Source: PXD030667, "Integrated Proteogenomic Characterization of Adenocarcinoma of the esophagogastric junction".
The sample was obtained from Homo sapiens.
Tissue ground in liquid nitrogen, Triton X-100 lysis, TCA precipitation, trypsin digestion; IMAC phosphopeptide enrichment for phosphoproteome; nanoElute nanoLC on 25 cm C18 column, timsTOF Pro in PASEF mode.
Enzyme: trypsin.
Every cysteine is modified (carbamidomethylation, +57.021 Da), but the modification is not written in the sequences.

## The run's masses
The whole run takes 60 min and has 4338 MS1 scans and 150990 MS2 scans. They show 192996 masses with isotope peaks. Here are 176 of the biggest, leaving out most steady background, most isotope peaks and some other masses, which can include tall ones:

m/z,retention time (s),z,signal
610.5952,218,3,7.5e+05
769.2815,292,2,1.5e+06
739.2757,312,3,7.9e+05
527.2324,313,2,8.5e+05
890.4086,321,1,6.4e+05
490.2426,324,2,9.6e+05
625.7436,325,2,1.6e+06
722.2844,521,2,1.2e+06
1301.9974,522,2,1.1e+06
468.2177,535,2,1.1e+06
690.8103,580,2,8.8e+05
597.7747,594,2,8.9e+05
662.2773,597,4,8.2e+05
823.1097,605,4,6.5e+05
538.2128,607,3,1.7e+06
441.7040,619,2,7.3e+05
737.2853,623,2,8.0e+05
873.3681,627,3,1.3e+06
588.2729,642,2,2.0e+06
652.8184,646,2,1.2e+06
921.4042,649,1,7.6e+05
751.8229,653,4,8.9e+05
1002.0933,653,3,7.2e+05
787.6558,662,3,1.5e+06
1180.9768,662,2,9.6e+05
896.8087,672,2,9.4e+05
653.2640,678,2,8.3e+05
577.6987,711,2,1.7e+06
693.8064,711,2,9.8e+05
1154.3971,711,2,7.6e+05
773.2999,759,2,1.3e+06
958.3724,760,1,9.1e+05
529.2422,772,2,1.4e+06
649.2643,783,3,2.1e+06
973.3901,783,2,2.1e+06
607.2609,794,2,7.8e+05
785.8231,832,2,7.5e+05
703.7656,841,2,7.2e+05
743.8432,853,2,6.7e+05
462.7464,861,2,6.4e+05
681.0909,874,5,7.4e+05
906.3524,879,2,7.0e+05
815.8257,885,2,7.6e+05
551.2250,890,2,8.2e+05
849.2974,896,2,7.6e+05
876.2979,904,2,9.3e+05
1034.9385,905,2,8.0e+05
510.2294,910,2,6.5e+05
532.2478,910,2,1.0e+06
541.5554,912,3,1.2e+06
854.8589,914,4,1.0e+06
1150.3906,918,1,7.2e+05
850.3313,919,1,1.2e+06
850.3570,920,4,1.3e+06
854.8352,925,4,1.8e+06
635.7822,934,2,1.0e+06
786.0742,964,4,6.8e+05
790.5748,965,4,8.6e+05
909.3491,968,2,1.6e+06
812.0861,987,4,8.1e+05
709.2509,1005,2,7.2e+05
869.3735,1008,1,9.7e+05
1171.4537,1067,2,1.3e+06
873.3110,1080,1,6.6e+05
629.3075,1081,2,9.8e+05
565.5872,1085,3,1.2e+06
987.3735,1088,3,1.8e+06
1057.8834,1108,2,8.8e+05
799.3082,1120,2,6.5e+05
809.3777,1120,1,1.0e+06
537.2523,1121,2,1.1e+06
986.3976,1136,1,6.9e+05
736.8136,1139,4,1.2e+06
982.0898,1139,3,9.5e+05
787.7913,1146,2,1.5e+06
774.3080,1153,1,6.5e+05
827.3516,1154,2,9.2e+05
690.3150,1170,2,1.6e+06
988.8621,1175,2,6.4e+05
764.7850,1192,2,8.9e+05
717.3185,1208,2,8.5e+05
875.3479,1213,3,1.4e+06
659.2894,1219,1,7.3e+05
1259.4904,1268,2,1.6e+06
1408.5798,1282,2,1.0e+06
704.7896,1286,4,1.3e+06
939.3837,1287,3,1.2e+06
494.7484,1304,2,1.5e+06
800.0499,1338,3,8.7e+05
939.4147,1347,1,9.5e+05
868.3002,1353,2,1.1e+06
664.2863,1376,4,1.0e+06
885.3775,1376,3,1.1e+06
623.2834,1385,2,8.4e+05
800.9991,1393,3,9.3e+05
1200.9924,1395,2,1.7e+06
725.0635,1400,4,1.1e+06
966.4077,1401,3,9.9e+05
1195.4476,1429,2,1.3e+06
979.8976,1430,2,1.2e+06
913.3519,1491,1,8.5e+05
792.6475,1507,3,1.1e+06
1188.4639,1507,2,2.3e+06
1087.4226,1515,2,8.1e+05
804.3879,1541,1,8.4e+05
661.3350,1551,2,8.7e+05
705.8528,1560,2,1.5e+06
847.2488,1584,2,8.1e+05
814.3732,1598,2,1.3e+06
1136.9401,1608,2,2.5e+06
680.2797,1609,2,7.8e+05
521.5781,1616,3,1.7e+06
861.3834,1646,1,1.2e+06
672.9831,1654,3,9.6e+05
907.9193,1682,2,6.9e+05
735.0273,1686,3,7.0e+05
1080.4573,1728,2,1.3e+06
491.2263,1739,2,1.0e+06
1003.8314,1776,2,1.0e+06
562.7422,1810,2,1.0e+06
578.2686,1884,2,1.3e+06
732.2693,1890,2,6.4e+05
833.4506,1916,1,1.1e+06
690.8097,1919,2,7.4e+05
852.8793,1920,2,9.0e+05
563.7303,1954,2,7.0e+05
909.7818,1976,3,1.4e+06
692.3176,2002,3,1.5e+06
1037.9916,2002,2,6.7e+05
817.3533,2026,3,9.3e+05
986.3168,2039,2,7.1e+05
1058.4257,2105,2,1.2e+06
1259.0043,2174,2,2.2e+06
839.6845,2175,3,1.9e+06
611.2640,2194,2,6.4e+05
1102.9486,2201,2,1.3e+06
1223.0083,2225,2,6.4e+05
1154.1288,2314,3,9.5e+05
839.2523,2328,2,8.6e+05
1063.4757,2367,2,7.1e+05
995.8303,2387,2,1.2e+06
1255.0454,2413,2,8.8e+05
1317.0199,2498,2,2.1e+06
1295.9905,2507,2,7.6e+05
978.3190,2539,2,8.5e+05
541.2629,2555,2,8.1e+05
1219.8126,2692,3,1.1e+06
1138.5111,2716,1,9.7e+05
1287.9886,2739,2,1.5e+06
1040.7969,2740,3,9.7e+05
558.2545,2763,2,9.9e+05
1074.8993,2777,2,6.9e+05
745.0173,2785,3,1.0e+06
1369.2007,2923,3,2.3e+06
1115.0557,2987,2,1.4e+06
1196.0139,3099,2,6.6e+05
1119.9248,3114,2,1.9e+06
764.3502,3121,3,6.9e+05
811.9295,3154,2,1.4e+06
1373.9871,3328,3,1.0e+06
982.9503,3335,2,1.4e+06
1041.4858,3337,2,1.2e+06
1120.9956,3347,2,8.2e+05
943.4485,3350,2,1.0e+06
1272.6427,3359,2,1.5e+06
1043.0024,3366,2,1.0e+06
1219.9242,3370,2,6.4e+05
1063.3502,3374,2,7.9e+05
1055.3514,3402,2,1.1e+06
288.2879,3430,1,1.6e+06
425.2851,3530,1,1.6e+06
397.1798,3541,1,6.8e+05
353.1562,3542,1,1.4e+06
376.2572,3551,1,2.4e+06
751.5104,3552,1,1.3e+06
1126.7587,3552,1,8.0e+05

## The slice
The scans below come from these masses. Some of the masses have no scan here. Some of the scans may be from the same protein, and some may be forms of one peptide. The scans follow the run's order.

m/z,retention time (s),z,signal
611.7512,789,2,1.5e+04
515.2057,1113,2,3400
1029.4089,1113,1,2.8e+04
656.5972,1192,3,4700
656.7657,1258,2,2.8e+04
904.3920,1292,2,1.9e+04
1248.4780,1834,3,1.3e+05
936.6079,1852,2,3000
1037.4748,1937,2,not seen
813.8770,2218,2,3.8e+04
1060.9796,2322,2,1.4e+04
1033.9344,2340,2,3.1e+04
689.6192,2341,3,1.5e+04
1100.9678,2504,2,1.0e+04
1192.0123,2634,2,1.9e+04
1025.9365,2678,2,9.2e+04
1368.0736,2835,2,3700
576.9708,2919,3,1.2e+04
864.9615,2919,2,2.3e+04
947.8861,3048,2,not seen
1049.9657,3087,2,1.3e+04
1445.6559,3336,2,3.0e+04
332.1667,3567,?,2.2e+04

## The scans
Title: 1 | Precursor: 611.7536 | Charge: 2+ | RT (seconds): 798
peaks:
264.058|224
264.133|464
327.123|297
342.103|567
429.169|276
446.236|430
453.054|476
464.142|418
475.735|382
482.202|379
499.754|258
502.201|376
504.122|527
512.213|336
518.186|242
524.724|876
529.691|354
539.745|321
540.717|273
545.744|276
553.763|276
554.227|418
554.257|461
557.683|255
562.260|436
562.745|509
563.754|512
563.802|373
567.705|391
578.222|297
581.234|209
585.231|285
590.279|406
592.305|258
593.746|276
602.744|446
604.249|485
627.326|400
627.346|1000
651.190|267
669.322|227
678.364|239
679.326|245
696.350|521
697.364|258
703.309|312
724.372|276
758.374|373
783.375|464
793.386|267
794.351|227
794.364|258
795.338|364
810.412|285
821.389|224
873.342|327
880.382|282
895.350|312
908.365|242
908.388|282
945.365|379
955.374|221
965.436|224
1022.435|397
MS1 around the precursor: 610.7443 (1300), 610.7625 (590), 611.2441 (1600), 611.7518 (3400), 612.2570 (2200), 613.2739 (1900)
Proposed peptides:
1) [+42.0106]-SANNS[+79.9663]PPSAQK, high, 90%
Source protein: Serine/threonine-protein kinase D3 (PRKD3, O94806)
Fragment annotation:
* 429.169 = b4
* 602.744 = parent-H2O^2
* 627.346 = y6
* 794.351 = y7
* 810.412 = y8-H3PO4
* 908.388 = y8
* 1022.435 = y9

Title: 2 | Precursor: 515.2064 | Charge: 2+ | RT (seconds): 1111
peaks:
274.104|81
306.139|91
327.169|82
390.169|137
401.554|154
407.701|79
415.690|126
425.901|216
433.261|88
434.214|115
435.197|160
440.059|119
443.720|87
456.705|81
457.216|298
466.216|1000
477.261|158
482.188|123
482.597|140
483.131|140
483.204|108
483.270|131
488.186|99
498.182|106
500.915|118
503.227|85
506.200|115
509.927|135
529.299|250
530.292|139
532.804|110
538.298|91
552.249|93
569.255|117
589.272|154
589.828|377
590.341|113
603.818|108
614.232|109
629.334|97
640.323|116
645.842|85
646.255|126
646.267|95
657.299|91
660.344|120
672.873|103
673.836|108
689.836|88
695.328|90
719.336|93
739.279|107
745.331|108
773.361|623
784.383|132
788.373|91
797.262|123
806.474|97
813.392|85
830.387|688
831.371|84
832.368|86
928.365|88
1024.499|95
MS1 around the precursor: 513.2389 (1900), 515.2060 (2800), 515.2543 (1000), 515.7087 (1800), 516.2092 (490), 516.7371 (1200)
Proposed peptides:
1) TGDEKDVS[+79.9663]V, very high, 99%
Source protein: Hsp90 co-chaperone Cdc37 (CDC37, Q16543)
Fragment annotation:
* 274.104 = b3
* 415.690 = y8-H3PO4^2
* 466.216 = parent-H3PO4^2
* 506.200 = parent-H2O^2
* 529.299 = y5-H3PO4
* 646.267 = b6
* 739.279 = y6-NH3
* 745.331 = b7
* 773.361 = y7-H3PO4
* 830.387 = y8-H3PO4
* 928.365 = y8

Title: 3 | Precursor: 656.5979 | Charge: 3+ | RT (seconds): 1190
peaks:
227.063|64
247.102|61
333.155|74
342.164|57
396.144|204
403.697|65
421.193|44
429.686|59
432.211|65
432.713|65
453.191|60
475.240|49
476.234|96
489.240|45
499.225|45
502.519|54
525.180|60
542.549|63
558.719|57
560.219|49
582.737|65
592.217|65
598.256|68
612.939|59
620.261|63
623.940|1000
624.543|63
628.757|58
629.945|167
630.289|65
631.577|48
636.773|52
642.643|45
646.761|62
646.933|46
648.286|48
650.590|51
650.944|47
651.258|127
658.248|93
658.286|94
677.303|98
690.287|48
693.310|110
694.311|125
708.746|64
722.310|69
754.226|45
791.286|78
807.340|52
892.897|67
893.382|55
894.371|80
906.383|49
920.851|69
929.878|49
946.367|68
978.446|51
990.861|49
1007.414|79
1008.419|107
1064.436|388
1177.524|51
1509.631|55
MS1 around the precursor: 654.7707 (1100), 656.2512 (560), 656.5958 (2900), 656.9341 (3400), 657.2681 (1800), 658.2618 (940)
Proposed peptides:
1) S[+79.9663]NSREHLGGGSESDNWR, moderate, 65%
2) SNS[+79.9663]REHLGGGSESDNWR, very low, 35%
Source protein: Protein bicaudal C homolog 1 (BICC1, Q9H694)
Fragment annotation for the leading candidate:
* 396.144 = b6^2
* 403.697 = b7-H3PO4^2
* 432.211 = b8-H3PO4^2
* 432.713 = b8-H3PO4^2 iso1
* 475.240 = y3
* 525.180 = b4
* 623.940 = parent-H3PO4^3
* 677.303 = y5
* 693.310 = b6-H3PO4
* 722.310 = y13^2
* 791.286 = b6
* 893.382 = y7
* 1007.414 = y9
* 1064.436 = y10
* 1177.524 = y11
* 1509.631 = b15-H3PO4

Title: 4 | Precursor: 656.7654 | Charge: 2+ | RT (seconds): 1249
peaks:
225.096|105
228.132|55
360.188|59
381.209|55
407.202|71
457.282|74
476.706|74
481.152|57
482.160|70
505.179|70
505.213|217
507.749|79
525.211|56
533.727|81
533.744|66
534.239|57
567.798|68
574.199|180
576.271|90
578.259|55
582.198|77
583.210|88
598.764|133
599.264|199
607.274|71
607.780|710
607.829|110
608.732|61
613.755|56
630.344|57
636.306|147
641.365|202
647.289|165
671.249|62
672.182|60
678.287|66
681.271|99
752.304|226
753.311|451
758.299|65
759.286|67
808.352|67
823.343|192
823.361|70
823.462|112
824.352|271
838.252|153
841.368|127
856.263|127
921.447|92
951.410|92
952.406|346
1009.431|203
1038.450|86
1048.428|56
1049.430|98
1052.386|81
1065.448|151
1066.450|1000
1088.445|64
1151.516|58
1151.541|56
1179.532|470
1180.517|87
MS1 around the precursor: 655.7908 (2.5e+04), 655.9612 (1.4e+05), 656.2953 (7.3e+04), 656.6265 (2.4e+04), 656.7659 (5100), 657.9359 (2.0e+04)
Proposed peptides:
1) SHS[+79.9663]LS[+79.9663]PSPVNK, high, 90%
2) S[+79.9663]HSLS[+79.9663]PSPVNK, very low, 10%
Source protein: Centrosomal protein of 95 kDa (CEP95, Q96GE4)
Fragment annotation for the leading candidate:
* 225.096 = b2
* 407.202 = b4-H3PO4
* 457.282 = y4
* 505.179 = b4
* 574.199 = b5-H3PO4
* 607.780 = parent-H3PO4^2
* 641.365 = y6
* 671.249 = b6-H3PO4
* 672.182 = b5
* 758.299 = b7-H3PO4
* 808.352 = y7
* 823.462 = y8-H3PO4
* 838.252 = b7-H2O
* 856.263 = b7
* 921.447 = y8
* 1052.386 = b9
* 1088.445 = y9

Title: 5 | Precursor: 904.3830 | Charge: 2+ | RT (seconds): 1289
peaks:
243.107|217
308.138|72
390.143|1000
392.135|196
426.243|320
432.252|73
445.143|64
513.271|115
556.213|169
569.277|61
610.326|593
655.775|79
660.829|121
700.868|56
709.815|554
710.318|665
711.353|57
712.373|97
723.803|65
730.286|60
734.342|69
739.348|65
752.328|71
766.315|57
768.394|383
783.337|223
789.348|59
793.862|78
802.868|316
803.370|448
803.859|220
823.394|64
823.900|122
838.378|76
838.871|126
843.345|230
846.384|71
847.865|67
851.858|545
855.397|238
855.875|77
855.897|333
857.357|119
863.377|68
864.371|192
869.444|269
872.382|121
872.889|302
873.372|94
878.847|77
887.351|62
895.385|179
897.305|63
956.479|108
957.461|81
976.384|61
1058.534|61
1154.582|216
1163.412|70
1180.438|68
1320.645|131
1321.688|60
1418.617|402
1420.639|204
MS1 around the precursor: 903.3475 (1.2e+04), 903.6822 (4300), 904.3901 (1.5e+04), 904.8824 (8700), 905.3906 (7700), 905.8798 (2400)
Proposed peptides:
1) NQM[+15.9949]PS[+79.9663]PTSTGTPSPGPR, very high, 99%
Source protein: Receptor-interacting serine/threonine-protein kinase 3 (RIPK3, Q9Y572)
Fragment annotation:
* 243.107 = b2
* 390.143 = b3
* 426.243 = y4
* 513.271 = y5
* 556.213 = b5-H3PO4
* 569.277 = y12-NH3^2
* 610.326 = y6
* 660.829 = y14-H3PO4^2
* 709.815 = y14^2
* 710.318 = y14^2 iso1
* 734.342 = y15-H3PO4^2
* 768.394 = y8
* 783.337 = y15^2
* 855.397 = parent-H3PO4^2
* 855.897 = parent-H3PO4^2 iso1
* 869.444 = y9
* 872.382 = parent-CH4SO^2
* 895.385 = parent-H2O^2
* 956.479 = y10
* 1154.582 = y12
* 1180.438 = b11-H2O
* 1320.645 = y14-H3PO4
* 1418.617 = y14

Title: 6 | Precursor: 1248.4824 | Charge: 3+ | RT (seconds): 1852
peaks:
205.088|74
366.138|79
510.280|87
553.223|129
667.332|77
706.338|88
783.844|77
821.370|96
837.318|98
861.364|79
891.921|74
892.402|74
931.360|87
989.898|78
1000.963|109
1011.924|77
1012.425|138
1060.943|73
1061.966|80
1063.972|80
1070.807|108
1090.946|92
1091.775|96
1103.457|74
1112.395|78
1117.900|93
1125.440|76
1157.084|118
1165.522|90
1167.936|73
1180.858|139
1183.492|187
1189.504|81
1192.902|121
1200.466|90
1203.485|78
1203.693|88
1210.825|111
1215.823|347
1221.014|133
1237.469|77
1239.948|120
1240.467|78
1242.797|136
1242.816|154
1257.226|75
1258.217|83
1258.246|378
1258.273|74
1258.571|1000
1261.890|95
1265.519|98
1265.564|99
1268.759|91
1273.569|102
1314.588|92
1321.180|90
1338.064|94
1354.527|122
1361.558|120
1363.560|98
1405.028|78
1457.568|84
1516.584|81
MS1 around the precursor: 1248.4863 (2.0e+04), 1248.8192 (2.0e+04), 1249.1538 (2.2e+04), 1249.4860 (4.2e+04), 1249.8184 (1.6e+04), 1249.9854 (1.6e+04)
Proposed peptides:
1) FKPHPS[+79.9663]NMMSKLS[+79.9663]SEDEEEDEAEDDQSEASGK, very low, 15%
2) FKPHPS[+79.9663]NMMSKLSS[+79.9663]EDEEEDEAEDDQSEASGK, very low, 10%
3) FKPHPSNMMS[+79.9663]KLS[+79.9663]SEDEEEDEAEDDQSEASGK, very low, 10%
4) FKPHPS[+79.9663]NMMS[+79.9663]KLSSEDEEEDEAEDDQSEASGK, very low, 10%
5) anything else, low, 55%
Source protein: Neuroguidin (NGDN, Q8NEJ9), if the peptide is right
Fragment annotation for the leading candidate:
* 510.280 = b4
* 706.338 = y7
* 821.370 = y8
* 931.360 = b15^2
* 1215.823 = parent-H3PO4^3
* 1237.469 = b10
* 1239.948 = b20^2
* 1242.797 = parent-NH3^3
* 1265.519 = y12

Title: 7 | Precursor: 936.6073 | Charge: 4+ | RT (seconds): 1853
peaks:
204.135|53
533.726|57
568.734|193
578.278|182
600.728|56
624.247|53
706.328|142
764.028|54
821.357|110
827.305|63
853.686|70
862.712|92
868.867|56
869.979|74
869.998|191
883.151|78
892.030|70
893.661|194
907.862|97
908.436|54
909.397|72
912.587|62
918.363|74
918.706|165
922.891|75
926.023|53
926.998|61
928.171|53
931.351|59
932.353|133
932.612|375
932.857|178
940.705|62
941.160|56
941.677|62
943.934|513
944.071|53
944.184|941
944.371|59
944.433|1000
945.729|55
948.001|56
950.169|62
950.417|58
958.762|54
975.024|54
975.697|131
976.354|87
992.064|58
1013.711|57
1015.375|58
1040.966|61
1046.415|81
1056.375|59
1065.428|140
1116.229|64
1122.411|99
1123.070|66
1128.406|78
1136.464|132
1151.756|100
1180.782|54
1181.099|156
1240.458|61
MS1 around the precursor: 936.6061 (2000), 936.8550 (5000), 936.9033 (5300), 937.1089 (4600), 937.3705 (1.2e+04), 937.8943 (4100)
Proposed peptides:
1) FKPHPS[+79.9663]NMMS[+79.9663]KLSSEDEEEDEAEDDQSEASGK, very low, 10%
2) FKPHPSNMMS[+79.9663]KLS[+79.9663]SEDEEEDEAEDDQSEASGK, very low, 10%
3) FKPHPSNMMS[+79.9663]KLSS[+79.9663]EDEEEDEAEDDQSEASGK, very low, 10%
4) FKPHPS[+79.9663]NMMSKLS[+79.9663]SEDEEEDEAEDDQSEASGK, very low, 10%
5) anything else, low, 60%
Source protein: Neuroguidin (NGDN, Q8NEJ9), if the peptide is right
Fragment annotation for the leading candidate:
* 204.135 = y2
* 568.734 = y11^2
* 578.278 = y6
* 624.247 = y12-H2O^2
* 706.328 = y7
* 821.357 = y8
* 869.998 = b21^3
* 893.661 = b22^3
* 918.363 = y9-H2O
* 932.353 = parent-NH3^4
* 932.612 = parent-NH3^4 iso1
* 932.857 = y17-H2O^2
* 975.024 = b24^3
* 1065.428 = y10
* 1136.464 = y11
* 1151.756 = b29^3
* 1180.782 = b30^3

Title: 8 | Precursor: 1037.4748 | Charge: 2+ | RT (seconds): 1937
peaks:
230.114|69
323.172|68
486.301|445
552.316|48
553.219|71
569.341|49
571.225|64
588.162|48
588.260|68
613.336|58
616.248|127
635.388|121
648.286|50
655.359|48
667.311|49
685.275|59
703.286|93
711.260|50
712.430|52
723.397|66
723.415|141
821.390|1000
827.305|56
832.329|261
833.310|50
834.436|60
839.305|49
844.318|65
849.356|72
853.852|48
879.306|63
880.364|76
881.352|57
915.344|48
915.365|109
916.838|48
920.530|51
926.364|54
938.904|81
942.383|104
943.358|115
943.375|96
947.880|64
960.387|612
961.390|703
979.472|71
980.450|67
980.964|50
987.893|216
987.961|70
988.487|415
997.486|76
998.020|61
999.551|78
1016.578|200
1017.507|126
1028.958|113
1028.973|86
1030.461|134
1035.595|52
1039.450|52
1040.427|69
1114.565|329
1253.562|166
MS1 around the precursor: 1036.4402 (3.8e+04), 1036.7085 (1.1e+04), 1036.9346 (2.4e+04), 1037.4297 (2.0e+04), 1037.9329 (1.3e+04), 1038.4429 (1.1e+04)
Proposed peptides:
1) KDNEESEQPPVPGT[+79.9663]PTLR, high, 90%
Source protein: ATP-binding cassette sub-family C member 4 (ABCC4, O15439)
Fragment annotation:
* 323.172 = internal QPP
* 486.301 = y4
* 569.341 = y5-H3PO4
* 588.260 = a5
* 616.248 = b5
* 667.311 = y5
* 685.275 = b6-H2O
* 703.286 = b6
* 723.415 = y7-H3PO4
* 821.390 = y7
* 832.329 = b7
* 942.383 = b8-H2O
* 943.358 = b8-NH3
* 960.387 = b8
* 961.390 = b8 iso1
* 988.487 = parent-H3PO4^2
* 1016.578 = y10-H3PO4
* 1017.507 = y9
* 1028.958 = parent-NH3^2
* 1114.565 = y10
* 1253.562 = b11

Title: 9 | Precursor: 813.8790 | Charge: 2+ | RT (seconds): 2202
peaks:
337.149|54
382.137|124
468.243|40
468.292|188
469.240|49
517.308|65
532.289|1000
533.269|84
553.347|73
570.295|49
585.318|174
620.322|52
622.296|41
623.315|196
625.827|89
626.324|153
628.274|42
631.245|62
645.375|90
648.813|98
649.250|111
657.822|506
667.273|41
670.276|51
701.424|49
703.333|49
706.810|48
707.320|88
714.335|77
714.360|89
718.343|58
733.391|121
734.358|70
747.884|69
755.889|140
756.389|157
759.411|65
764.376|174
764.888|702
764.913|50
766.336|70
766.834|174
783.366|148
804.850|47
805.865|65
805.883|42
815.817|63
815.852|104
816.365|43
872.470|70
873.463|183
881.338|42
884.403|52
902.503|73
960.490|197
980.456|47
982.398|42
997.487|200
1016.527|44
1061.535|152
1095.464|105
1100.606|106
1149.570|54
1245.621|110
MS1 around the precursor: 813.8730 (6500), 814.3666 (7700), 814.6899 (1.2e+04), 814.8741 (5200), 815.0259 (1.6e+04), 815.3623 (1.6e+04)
Proposed peptides:
1) TIS[+79.9663]PSTSNNIPLM[+15.9949]R, very high, 99%
Source protein: Serine/threonine-protein kinase D3 (PRKD3, O94806) (or a close relative)
Fragment annotation:
* 382.137 = b3
* 468.243 = b5-H3PO4
* 468.292 = y4-CH4SO
* 532.289 = y4
* 623.315 = y11^2
* 645.375 = y5
* 649.250 = b6-H2O
* 657.822 = y12-H3PO4^2
* 667.273 = b6
* 706.810 = y12^2
* 714.360 = y13-H3PO4^2
* 759.411 = y6
* 764.888 = parent-H3PO4^2
* 873.463 = y7
* 884.403 = b9-H3PO4
* 960.490 = y8
* 982.398 = b9
* 997.487 = b10-H3PO4
* 1061.535 = y9
* 1095.464 = b10
* 1245.621 = y11

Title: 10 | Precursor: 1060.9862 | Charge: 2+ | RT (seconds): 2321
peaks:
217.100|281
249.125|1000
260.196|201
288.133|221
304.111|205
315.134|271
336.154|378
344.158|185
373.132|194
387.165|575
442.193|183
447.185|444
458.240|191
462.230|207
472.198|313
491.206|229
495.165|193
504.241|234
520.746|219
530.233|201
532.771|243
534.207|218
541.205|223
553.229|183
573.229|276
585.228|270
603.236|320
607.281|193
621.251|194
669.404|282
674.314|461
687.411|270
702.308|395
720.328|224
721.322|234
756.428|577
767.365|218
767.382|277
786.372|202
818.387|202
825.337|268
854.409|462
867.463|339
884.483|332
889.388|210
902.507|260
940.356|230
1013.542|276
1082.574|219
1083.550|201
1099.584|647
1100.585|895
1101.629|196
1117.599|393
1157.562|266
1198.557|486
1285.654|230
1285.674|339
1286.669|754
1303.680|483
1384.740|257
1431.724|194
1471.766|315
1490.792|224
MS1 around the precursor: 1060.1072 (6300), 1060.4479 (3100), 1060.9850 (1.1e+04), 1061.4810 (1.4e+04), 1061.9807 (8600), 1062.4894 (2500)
Proposed peptides:
1) TFSESSVWSQQSSRPS[+79.9663]LK, moderate, 70%
2) TFSESS[+79.9663]VWSQQSSRPSLK, very low, 15%
Source protein: ATP-binding cassette sub-family C member 4 (ABCC4, O15439)
Fragment annotation for the leading candidate:
* 249.125 = b2
* 260.196 = y2
* 304.111 = internal SES
* 336.154 = b3
* 344.158 = internal SQQ
* 447.185 = b4-H2O
* 530.233 = internal WSQQ
* 621.251 = b6-H2O
* 669.404 = y6-H3PO4
* 720.328 = b7-H2O
* 756.428 = y7-H3PO4
* 767.382 = y6
* 854.409 = y7
* 884.483 = y8-H3PO4
* 1099.584 = y10-H3PO4
* 1285.674 = y11-H3PO4
* 1384.740 = y12-H3PO4
* 1471.766 = y13-H3PO4

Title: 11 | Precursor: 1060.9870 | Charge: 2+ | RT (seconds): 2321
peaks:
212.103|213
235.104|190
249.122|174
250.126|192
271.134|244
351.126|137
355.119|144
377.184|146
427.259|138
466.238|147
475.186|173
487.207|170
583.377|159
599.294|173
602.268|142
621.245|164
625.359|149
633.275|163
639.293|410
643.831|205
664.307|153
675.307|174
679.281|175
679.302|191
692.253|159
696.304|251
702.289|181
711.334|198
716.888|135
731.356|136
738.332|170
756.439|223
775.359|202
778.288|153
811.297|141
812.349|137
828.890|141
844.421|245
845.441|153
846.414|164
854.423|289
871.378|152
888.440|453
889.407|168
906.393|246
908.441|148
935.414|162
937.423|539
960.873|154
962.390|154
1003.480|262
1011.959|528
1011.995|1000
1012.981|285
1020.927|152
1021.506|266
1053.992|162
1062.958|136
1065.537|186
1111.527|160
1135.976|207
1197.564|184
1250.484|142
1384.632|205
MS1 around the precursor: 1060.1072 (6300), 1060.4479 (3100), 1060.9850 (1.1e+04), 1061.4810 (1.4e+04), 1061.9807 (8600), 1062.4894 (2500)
Proposed peptides:
1) TFSESSVWSQQSSRPS[+79.9663]LK, moderate, 65%
2) TFSESSVWSQQSS[+79.9663]RPSLK, very low, 15%
3) TFSESSVWSQQS[+79.9663]SRPSLK, very low, 10%
Source protein: ATP-binding cassette sub-family C member 4 (ABCC4, O15439)
Fragment annotation for the leading candidate:
* 249.122 = b2
* 599.294 = y10^2
* 621.245 = b6-H2O
* 738.332 = b7
* 756.439 = y7-H3PO4
* 828.890 = y14^2
* 844.421 = y15-H3PO4^2
* 854.423 = y7
* 906.393 = b8-H2O
* 1011.995 = parent-H3PO4^2
* 1197.564 = y10

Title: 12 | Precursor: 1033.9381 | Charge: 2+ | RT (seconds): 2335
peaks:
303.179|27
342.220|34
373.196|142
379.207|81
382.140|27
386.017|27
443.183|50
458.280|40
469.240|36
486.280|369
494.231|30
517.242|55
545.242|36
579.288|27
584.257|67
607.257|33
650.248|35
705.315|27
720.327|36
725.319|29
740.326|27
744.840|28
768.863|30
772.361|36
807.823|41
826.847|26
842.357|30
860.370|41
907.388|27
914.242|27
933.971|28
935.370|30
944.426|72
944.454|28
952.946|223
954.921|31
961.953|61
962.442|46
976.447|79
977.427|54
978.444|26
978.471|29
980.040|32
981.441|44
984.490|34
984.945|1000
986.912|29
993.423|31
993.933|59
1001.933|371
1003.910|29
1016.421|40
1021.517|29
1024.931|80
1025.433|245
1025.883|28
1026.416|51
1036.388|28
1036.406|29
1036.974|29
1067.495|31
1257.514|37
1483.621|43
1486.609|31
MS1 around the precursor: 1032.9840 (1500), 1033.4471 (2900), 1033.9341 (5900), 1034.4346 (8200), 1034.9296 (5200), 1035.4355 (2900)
Proposed peptides:
1) RFS[+79.9663]IPESGQGGTEM[+15.9949]DGFR, high, 90%
Source protein: Receptor-interacting serine/threonine-protein kinase 3 (RIPK3, Q9Y572)
Fragment annotation:
* 373.196 = b3-H3PO4
* 379.207 = y3
* 443.183 = a3
* 486.280 = b4-H3PO4
* 494.231 = y4
* 584.257 = b4
* 984.490 = b9-H3PO4
* 984.945 = parent-H3PO4^2
* 1001.933 = parent-CH4SO^2
* 1024.931 = parent-H2O^2
* 1257.514 = y12
* 1483.621 = y14

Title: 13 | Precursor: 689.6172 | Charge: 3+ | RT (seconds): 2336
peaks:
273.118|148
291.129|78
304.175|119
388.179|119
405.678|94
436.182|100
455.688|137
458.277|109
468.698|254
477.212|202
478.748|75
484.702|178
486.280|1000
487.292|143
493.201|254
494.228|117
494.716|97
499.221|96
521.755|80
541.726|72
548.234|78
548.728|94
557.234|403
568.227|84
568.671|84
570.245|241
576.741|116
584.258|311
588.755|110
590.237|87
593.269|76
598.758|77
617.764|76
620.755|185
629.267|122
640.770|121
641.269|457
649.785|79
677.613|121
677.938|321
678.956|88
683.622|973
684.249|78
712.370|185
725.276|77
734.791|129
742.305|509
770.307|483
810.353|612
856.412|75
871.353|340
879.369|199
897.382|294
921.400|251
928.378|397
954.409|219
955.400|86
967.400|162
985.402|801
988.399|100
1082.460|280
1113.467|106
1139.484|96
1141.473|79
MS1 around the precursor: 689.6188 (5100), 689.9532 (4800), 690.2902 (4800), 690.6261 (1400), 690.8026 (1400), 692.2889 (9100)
Proposed peptides:
1) RFS[+79.9663]IPESGQGGTEM[+15.9949]DGFR, very high, 99%
Source protein: Receptor-interacting serine/threonine-protein kinase 3 (RIPK3, Q9Y572)
Fragment annotation:
* 273.118 = internal SGQ
* 304.175 = b2
* 405.678 = b6^2
* 436.182 = y7^2
* 455.688 = y8-H2O^2
* 468.698 = b8-H2O^2
* 477.212 = y4-NH3
* 486.280 = b4-H3PO4
* 493.201 = y9^2
* 494.228 = y4
* 541.726 = b9^2
* 548.234 = y10-H2O^2
* 548.728 = y10-NH3^2
* 557.234 = y10^2
* 570.245 = b10^2
* 576.741 = y11-H2O^2
* 584.258 = b4
* 590.237 = b11-NH3^2
* 598.758 = b11^2
* 620.755 = y12-NH3^2
* 629.267 = y12^2
* 640.770 = b12-NH3^2
* 641.269 = y5
* 683.622 = parent-H2O^3
* 712.370 = b6-H3PO4
* 742.305 = y14^2
* 770.307 = y6
* 810.353 = b6
* 856.412 = b8-H3PO4
* 871.353 = y7
* 879.369 = b7-H2O
* 897.382 = b7
* 921.400 = y9-CH4SO
* 928.378 = y8
* 954.409 = b8
* 967.400 = y9-H2O
* 985.402 = y9
* 1082.460 = b9
* 1113.467 = y10
* 1139.484 = b10

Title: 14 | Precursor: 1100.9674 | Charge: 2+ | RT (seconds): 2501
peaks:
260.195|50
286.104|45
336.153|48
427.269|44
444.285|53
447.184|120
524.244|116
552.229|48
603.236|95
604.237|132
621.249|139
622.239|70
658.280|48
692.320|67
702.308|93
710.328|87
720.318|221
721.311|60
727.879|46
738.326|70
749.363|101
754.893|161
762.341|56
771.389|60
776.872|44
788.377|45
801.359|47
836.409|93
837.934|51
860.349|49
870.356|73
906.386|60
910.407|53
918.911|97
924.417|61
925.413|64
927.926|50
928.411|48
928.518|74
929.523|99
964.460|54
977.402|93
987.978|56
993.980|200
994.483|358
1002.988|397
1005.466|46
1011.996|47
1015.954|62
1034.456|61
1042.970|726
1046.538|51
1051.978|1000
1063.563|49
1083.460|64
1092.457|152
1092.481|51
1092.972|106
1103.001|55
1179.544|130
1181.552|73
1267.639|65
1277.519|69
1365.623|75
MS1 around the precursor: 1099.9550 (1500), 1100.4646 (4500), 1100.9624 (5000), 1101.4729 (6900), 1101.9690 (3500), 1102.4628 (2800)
Proposed peptides:
1) TFSESSVWSQQSS[+79.9663]RPS[+79.9663]LK, moderate, 70%
2) TFSESSVWSQQS[+79.9663]SRPS[+79.9663]LK, very low, 25%
Source protein: ATP-binding cassette sub-family C member 4 (ABCC4, O15439)
Fragment annotation for the leading candidate:
* 260.195 = y2
* 336.153 = b3
* 447.184 = b4-H2O
* 524.244 = y4
* 552.229 = b5
* 621.249 = b6-H2O
* 710.328 = a7
* 720.318 = b7-H2O
* 738.326 = b7
* 749.363 = y6-H3PO4
* 860.349 = y14-NH3^2
* 906.386 = b8-H2O
* 964.460 = y8-H3PO4
* 1051.978 = parent-H3PO4^2
* 1092.457 = parent-NH3^2
* 1179.544 = y10-H3PO4
* 1277.519 = y10
* 1365.623 = y11-H3PO4

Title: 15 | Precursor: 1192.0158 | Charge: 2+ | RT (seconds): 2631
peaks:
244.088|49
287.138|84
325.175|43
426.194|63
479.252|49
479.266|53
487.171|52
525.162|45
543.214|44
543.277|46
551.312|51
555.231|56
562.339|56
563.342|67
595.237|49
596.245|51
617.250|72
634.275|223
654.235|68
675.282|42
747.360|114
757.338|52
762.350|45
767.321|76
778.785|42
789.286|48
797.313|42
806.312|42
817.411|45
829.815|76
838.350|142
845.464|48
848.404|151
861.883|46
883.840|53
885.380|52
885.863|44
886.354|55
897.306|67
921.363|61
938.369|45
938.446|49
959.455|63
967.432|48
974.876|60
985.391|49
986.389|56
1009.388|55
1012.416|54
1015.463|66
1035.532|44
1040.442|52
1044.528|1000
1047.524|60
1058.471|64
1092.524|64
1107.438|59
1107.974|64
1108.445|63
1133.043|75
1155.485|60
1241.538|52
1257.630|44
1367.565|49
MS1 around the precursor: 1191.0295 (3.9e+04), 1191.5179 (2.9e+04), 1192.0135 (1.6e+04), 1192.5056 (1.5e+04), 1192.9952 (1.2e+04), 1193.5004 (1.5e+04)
Proposed peptides:
1) DGALES[+79.9663]QDTENVPVTLSEENR, low, 50%
2) DGALESQDT[+79.9663]ENVPVTLSEENR, very low, 35%
Source protein: ATP-binding cassette sub-family C member 4 (ABCC4, O15439)
Fragment annotation for the leading candidate:
* 244.088 = b3
* 555.231 = b6-H3PO4
* 617.250 = y5-NH3
* 634.275 = y5
* 747.360 = y6
* 848.404 = y7
* 1044.528 = y9
* 1241.538 = b12-H3PO4
* 1257.630 = y11

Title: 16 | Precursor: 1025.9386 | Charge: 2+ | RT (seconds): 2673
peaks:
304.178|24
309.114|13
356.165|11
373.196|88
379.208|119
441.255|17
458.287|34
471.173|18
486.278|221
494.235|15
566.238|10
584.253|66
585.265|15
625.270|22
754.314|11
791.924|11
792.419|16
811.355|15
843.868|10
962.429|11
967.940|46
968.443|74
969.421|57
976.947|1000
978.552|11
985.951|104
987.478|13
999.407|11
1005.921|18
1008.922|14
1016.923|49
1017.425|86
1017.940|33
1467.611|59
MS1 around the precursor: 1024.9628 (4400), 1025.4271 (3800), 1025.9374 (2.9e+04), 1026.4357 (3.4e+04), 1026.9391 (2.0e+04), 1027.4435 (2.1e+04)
Against scan 13, this peptide measures about 15.97 Da lighter. The peaks in common include that scan's b2, b4 and y4. Moved by the same mass: that scan's y9 to 969.421.
Proposed peptides:
1) RFS[+79.9663]IPESGQGGTEMDGFR, high, 90%
Source protein: Receptor-interacting serine/threonine-protein kinase 3 (RIPK3, Q9Y572)
Fragment annotation:
* 304.178 = b2
* 373.196 = b3-H3PO4
* 379.208 = y3
* 471.173 = b3
* 486.278 = b4-H3PO4
* 494.235 = y4
* 566.238 = b4-H2O
* 584.253 = b4
* 625.270 = y5
* 754.314 = y6
* 969.421 = y9
* 976.947 = parent-H3PO4^2
* 1016.923 = parent-H2O^2
* 1017.425 = parent-NH3^2
* 1467.611 = y14

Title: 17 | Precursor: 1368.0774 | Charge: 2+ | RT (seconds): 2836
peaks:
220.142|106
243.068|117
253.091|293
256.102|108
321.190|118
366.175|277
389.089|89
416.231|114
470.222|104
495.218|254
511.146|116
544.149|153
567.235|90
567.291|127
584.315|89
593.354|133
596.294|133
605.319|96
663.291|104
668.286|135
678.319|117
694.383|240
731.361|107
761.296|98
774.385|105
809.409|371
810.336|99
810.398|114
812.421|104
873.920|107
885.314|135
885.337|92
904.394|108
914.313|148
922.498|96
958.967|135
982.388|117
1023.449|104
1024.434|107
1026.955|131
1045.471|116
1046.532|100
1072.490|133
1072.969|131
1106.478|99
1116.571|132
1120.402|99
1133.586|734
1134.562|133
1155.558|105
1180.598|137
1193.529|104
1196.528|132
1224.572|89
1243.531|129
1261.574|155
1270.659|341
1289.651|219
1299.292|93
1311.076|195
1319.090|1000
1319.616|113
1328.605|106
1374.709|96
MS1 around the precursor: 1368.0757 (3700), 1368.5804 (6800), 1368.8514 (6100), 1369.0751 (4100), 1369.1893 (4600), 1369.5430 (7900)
Proposed peptides:
1) DHIEVS[+79.9663]DDEDETHPNIDTASLFR, moderate, 80%
2) DHIEVSDDEDET[+79.9663]HPNIDTASLFR, very low, 15%
Source protein: Hsp90 co-chaperone Cdc37 (CDC37, Q16543)
Fragment annotation for the leading candidate:
* 253.091 = b2
* 366.175 = b3
* 495.218 = b4
* 694.383 = y6
* 761.296 = b6
* 809.409 = y7
* 922.498 = y8
* 1116.571 = y10-NH3
* 1120.402 = b9
* 1133.586 = y10
* 1261.574 = y22-H3PO4^2
* 1270.659 = y11
* 1319.090 = parent-H3PO4^2

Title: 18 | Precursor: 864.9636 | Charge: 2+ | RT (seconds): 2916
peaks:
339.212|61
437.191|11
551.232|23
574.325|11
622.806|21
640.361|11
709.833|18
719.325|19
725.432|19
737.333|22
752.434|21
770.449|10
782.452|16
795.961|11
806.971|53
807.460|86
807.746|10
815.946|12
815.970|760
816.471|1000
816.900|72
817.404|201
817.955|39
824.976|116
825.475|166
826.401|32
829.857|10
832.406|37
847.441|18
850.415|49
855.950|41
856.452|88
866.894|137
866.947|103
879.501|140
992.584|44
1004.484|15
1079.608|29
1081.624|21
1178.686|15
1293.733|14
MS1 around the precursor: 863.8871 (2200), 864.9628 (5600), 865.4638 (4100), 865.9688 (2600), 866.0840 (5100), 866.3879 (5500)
Proposed peptides:
1) RLS[+79.9663]NVSLPGPGLSVPR, high, 90%
Source protein: Serine/threonine-protein kinase D3 (PRKD3, O94806)
Fragment annotation:
* 339.212 = b3-H3PO4
* 437.191 = b3
* 551.232 = b4
* 719.325 = b6-H2O
* 725.432 = y7
* 737.333 = b6
* 752.434 = b7-H3PO4
* 782.452 = y8
* 815.970 = parent-H3PO4^2
* 816.471 = parent-H3PO4^2 iso1
* 832.406 = b7-H2O
* 850.415 = b7
* 855.950 = parent-H2O^2
* 856.452 = parent-NH3^2
* 879.501 = y9
* 992.584 = y10
* 1004.484 = b9
* 1079.608 = y11
* 1178.686 = y12

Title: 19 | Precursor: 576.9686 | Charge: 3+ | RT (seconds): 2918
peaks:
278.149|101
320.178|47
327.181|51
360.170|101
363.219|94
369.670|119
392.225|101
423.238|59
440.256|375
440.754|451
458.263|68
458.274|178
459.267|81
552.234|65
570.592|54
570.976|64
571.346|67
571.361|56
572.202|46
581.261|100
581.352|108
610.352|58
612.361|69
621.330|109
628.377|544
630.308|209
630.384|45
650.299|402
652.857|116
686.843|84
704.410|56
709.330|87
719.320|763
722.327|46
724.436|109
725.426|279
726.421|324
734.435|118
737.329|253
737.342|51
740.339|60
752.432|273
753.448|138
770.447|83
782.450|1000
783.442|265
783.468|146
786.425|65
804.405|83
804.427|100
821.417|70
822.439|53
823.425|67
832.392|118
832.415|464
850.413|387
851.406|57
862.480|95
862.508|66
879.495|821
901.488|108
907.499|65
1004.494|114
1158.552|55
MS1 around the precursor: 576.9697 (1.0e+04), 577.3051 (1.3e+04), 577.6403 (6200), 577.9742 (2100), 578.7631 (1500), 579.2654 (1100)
The same neutral mass as scan 18, in a different charge state and at about the same time. Shared peaks include that scan's b6, b7, b9, y7, y8 and y9.
Proposed peptides:
1) RLS[+79.9663]NVSLPGPGLSVPR, very high, 99%
Source protein: Serine/threonine-protein kinase D3 (PRKD3, O94806)
Fragment annotation:
* 320.178 = b6-H3PO4^2
* 360.170 = b6-H2O^2
* 363.219 = y7^2
* 440.256 = y9^2
* 458.274 = y4
* 570.976 = parent-H2O^3
* 571.361 = y5
* 628.377 = y6
* 650.299 = b5
* 719.320 = b6-H2O
* 725.426 = y7
* 737.329 = b6
* 752.432 = b7-H3PO4
* 782.450 = y8
* 832.415 = b7-H2O
* 850.413 = b7
* 862.480 = y9-NH3
* 879.495 = y9
* 1004.494 = b9
* 1158.552 = b11

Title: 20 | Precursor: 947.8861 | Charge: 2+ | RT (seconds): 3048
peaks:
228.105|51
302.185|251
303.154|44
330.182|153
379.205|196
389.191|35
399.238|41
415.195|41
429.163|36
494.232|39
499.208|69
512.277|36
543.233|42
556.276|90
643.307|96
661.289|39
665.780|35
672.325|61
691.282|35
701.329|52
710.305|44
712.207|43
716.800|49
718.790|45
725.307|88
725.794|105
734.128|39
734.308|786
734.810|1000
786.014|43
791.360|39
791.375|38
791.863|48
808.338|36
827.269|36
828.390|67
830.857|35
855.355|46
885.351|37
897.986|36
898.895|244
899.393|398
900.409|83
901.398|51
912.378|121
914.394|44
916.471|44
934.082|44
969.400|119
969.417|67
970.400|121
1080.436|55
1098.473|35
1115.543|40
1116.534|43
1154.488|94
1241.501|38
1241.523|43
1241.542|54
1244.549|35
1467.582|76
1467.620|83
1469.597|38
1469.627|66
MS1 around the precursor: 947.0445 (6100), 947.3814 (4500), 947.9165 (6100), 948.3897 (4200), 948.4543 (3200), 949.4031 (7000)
Compared with scan 16, the neutral mass is about 156.10 Da lighter. Recurring here: scan 16's y3, y4, y9 and y14.
Proposed peptides:
1) FS[+79.9663]IPESGQGGTEMDGFR, very high, 99%
Source protein: Receptor-interacting serine/threonine-protein kinase 3 (RIPK3, Q9Y572)
Fragment annotation:
* 330.182 = b3-H3PO4
* 379.205 = y3
* 494.232 = y4
* 556.276 = b5-H3PO4
* 643.307 = b6-H3PO4
* 725.307 = y14-H2O^2
* 725.794 = y14-NH3^2
* 734.308 = y14^2
* 734.810 = y14^2 iso1
* 828.390 = b8-H3PO4
* 855.355 = y7
* 898.895 = parent-H3PO4^2
* 899.393 = parent-H3PO4^2 iso1
* 912.378 = y8
* 969.417 = y9
* 1080.436 = y10-NH3
* 1154.488 = y11
* 1241.523 = y12
* 1467.620 = y14

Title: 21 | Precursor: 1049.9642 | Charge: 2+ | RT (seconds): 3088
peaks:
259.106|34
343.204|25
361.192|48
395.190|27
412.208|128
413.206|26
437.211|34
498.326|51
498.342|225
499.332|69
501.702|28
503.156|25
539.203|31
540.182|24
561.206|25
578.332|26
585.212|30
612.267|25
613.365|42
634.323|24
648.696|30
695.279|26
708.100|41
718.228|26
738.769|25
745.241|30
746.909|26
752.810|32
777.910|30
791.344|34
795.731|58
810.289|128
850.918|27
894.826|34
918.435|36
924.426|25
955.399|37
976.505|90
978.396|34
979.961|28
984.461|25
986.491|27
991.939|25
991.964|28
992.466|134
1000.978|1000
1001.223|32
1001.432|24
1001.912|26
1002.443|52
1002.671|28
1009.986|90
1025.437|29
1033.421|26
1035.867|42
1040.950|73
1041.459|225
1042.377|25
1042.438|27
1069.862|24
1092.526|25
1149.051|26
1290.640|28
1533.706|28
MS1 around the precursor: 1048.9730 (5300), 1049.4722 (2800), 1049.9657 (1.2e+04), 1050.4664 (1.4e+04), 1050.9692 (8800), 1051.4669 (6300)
Proposed peptides:
1) RWS[+79.9663]GNEPTDEFSDLPLR, high, 90%
Source protein: DISP complex protein LRCH3 (LRCH3, Q96II8)
Fragment annotation:
* 412.208 = b3-H3PO4
* 413.206 = internal SDLP
* 498.342 = y4
* 613.365 = y5
* 810.289 = b6
* 976.505 = y8
* 1000.978 = parent-H3PO4^2
* 1025.437 = b9-H3PO4
* 1040.950 = parent-H2O^2
* 1041.459 = parent-NH3^2

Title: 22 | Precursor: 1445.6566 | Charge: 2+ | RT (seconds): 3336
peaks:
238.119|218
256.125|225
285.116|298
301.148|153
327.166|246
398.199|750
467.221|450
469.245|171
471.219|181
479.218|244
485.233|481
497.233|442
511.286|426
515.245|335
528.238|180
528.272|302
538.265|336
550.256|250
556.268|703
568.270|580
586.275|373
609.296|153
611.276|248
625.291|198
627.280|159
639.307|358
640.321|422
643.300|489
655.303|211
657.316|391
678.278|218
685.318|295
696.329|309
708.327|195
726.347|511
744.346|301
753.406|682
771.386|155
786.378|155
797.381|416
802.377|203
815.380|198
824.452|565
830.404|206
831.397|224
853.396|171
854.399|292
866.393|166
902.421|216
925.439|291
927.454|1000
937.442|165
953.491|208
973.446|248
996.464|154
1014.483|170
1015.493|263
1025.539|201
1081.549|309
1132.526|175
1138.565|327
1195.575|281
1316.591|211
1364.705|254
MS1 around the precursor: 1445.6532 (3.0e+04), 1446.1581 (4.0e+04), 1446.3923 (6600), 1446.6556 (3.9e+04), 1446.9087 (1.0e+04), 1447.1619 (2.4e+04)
Proposed peptides: no peptide assigned

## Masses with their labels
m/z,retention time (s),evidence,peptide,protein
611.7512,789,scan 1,[+42.0106]-SANNS[+79.9663]PPSAQK,PRKD3
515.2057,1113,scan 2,TGDEKDVS[+79.9663]V,CDC37
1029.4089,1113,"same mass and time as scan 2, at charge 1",TGDEKDVS[+79.9663]V,CDC37
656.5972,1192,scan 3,S[+79.9663]NSREHLGGGSESDNWR (site uncertain),BICC1
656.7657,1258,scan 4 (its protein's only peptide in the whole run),SHS[+79.9663]LS[+79.9663]PSPVNK (site uncertain),CEP95 (rests on one peptide)
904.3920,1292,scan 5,NQM[+15.9949]PS[+79.9663]PTSTGTPSPGPR,RIPK3
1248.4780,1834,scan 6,FKPHPS[+79.9663]NMMSKLS[+79.9663]SEDEEEDEAEDDQSEASGK (only a guess),"NGDN, if the peptide is right"
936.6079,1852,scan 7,FKPHPS[+79.9663]NMMS[+79.9663]KLSSEDEEEDEAEDDQSEASGK (only a guess),"NGDN, if the peptide is right"
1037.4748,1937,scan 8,KDNEESEQPPVPGT[+79.9663]PTLR,ABCC4
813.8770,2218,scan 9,TIS[+79.9663]PSTSNNIPLM[+15.9949]R,PRKD3 (or a close relative)
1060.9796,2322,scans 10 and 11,TFSESSVWSQQSSRPS[+79.9663]LK (site uncertain),ABCC4
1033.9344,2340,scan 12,RFS[+79.9663]IPESGQGGTEM[+15.9949]DGFR,RIPK3
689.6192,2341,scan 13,RFS[+79.9663]IPESGQGGTEM[+15.9949]DGFR,RIPK3
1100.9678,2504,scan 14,TFSESSVWSQQSS[+79.9663]RPS[+79.9663]LK (site uncertain),ABCC4
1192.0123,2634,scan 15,DGALES[+79.9663]QDTENVPVTLSEENR (site uncertain),ABCC4
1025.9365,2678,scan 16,RFS[+79.9663]IPESGQGGTEMDGFR,RIPK3
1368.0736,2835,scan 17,DHIEVS[+79.9663]DDEDETHPNIDTASLFR (site uncertain),CDC37
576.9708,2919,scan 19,RLS[+79.9663]NVSLPGPGLSVPR,PRKD3
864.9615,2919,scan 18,RLS[+79.9663]NVSLPGPGLSVPR,PRKD3
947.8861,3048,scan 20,FS[+79.9663]IPESGQGGTEMDGFR,RIPK3
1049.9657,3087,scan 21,RWS[+79.9663]GNEPTDEFSDLPLR,LRCH3
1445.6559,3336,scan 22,unknown,-
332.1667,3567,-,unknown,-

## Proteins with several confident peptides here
- Scans 1, 9, 18 and 19: 3 peptides of Serine/threonine-protein kinase D3 (PRKD3, O94806). These scans cover residues 2-12, 211-226 and 389-402 of its 890 residues. 1 of the peptides could also come from a close relative.
- Scans 2 and 17: 2 peptides of Hsp90 co-chaperone Cdc37 (CDC37, Q16543). These scans cover residues 8-30 and 370-378 of its 378 residues.
- Scans 5, 12, 13, 16 and 20: 3 peptides of Receptor-interacting serine/threonine-protein kinase 3 (RIPK3, Q9Y572). These scans cover residues 314-331 and 406-422 of its 518 residues.
- Scans 8, 10, 11, 14 and 15: 3 peptides of ATP-binding cassette sub-family C member 4 (ABCC4, O15439). These scans cover residues 633-650 and 653-691 of its 1325 residues.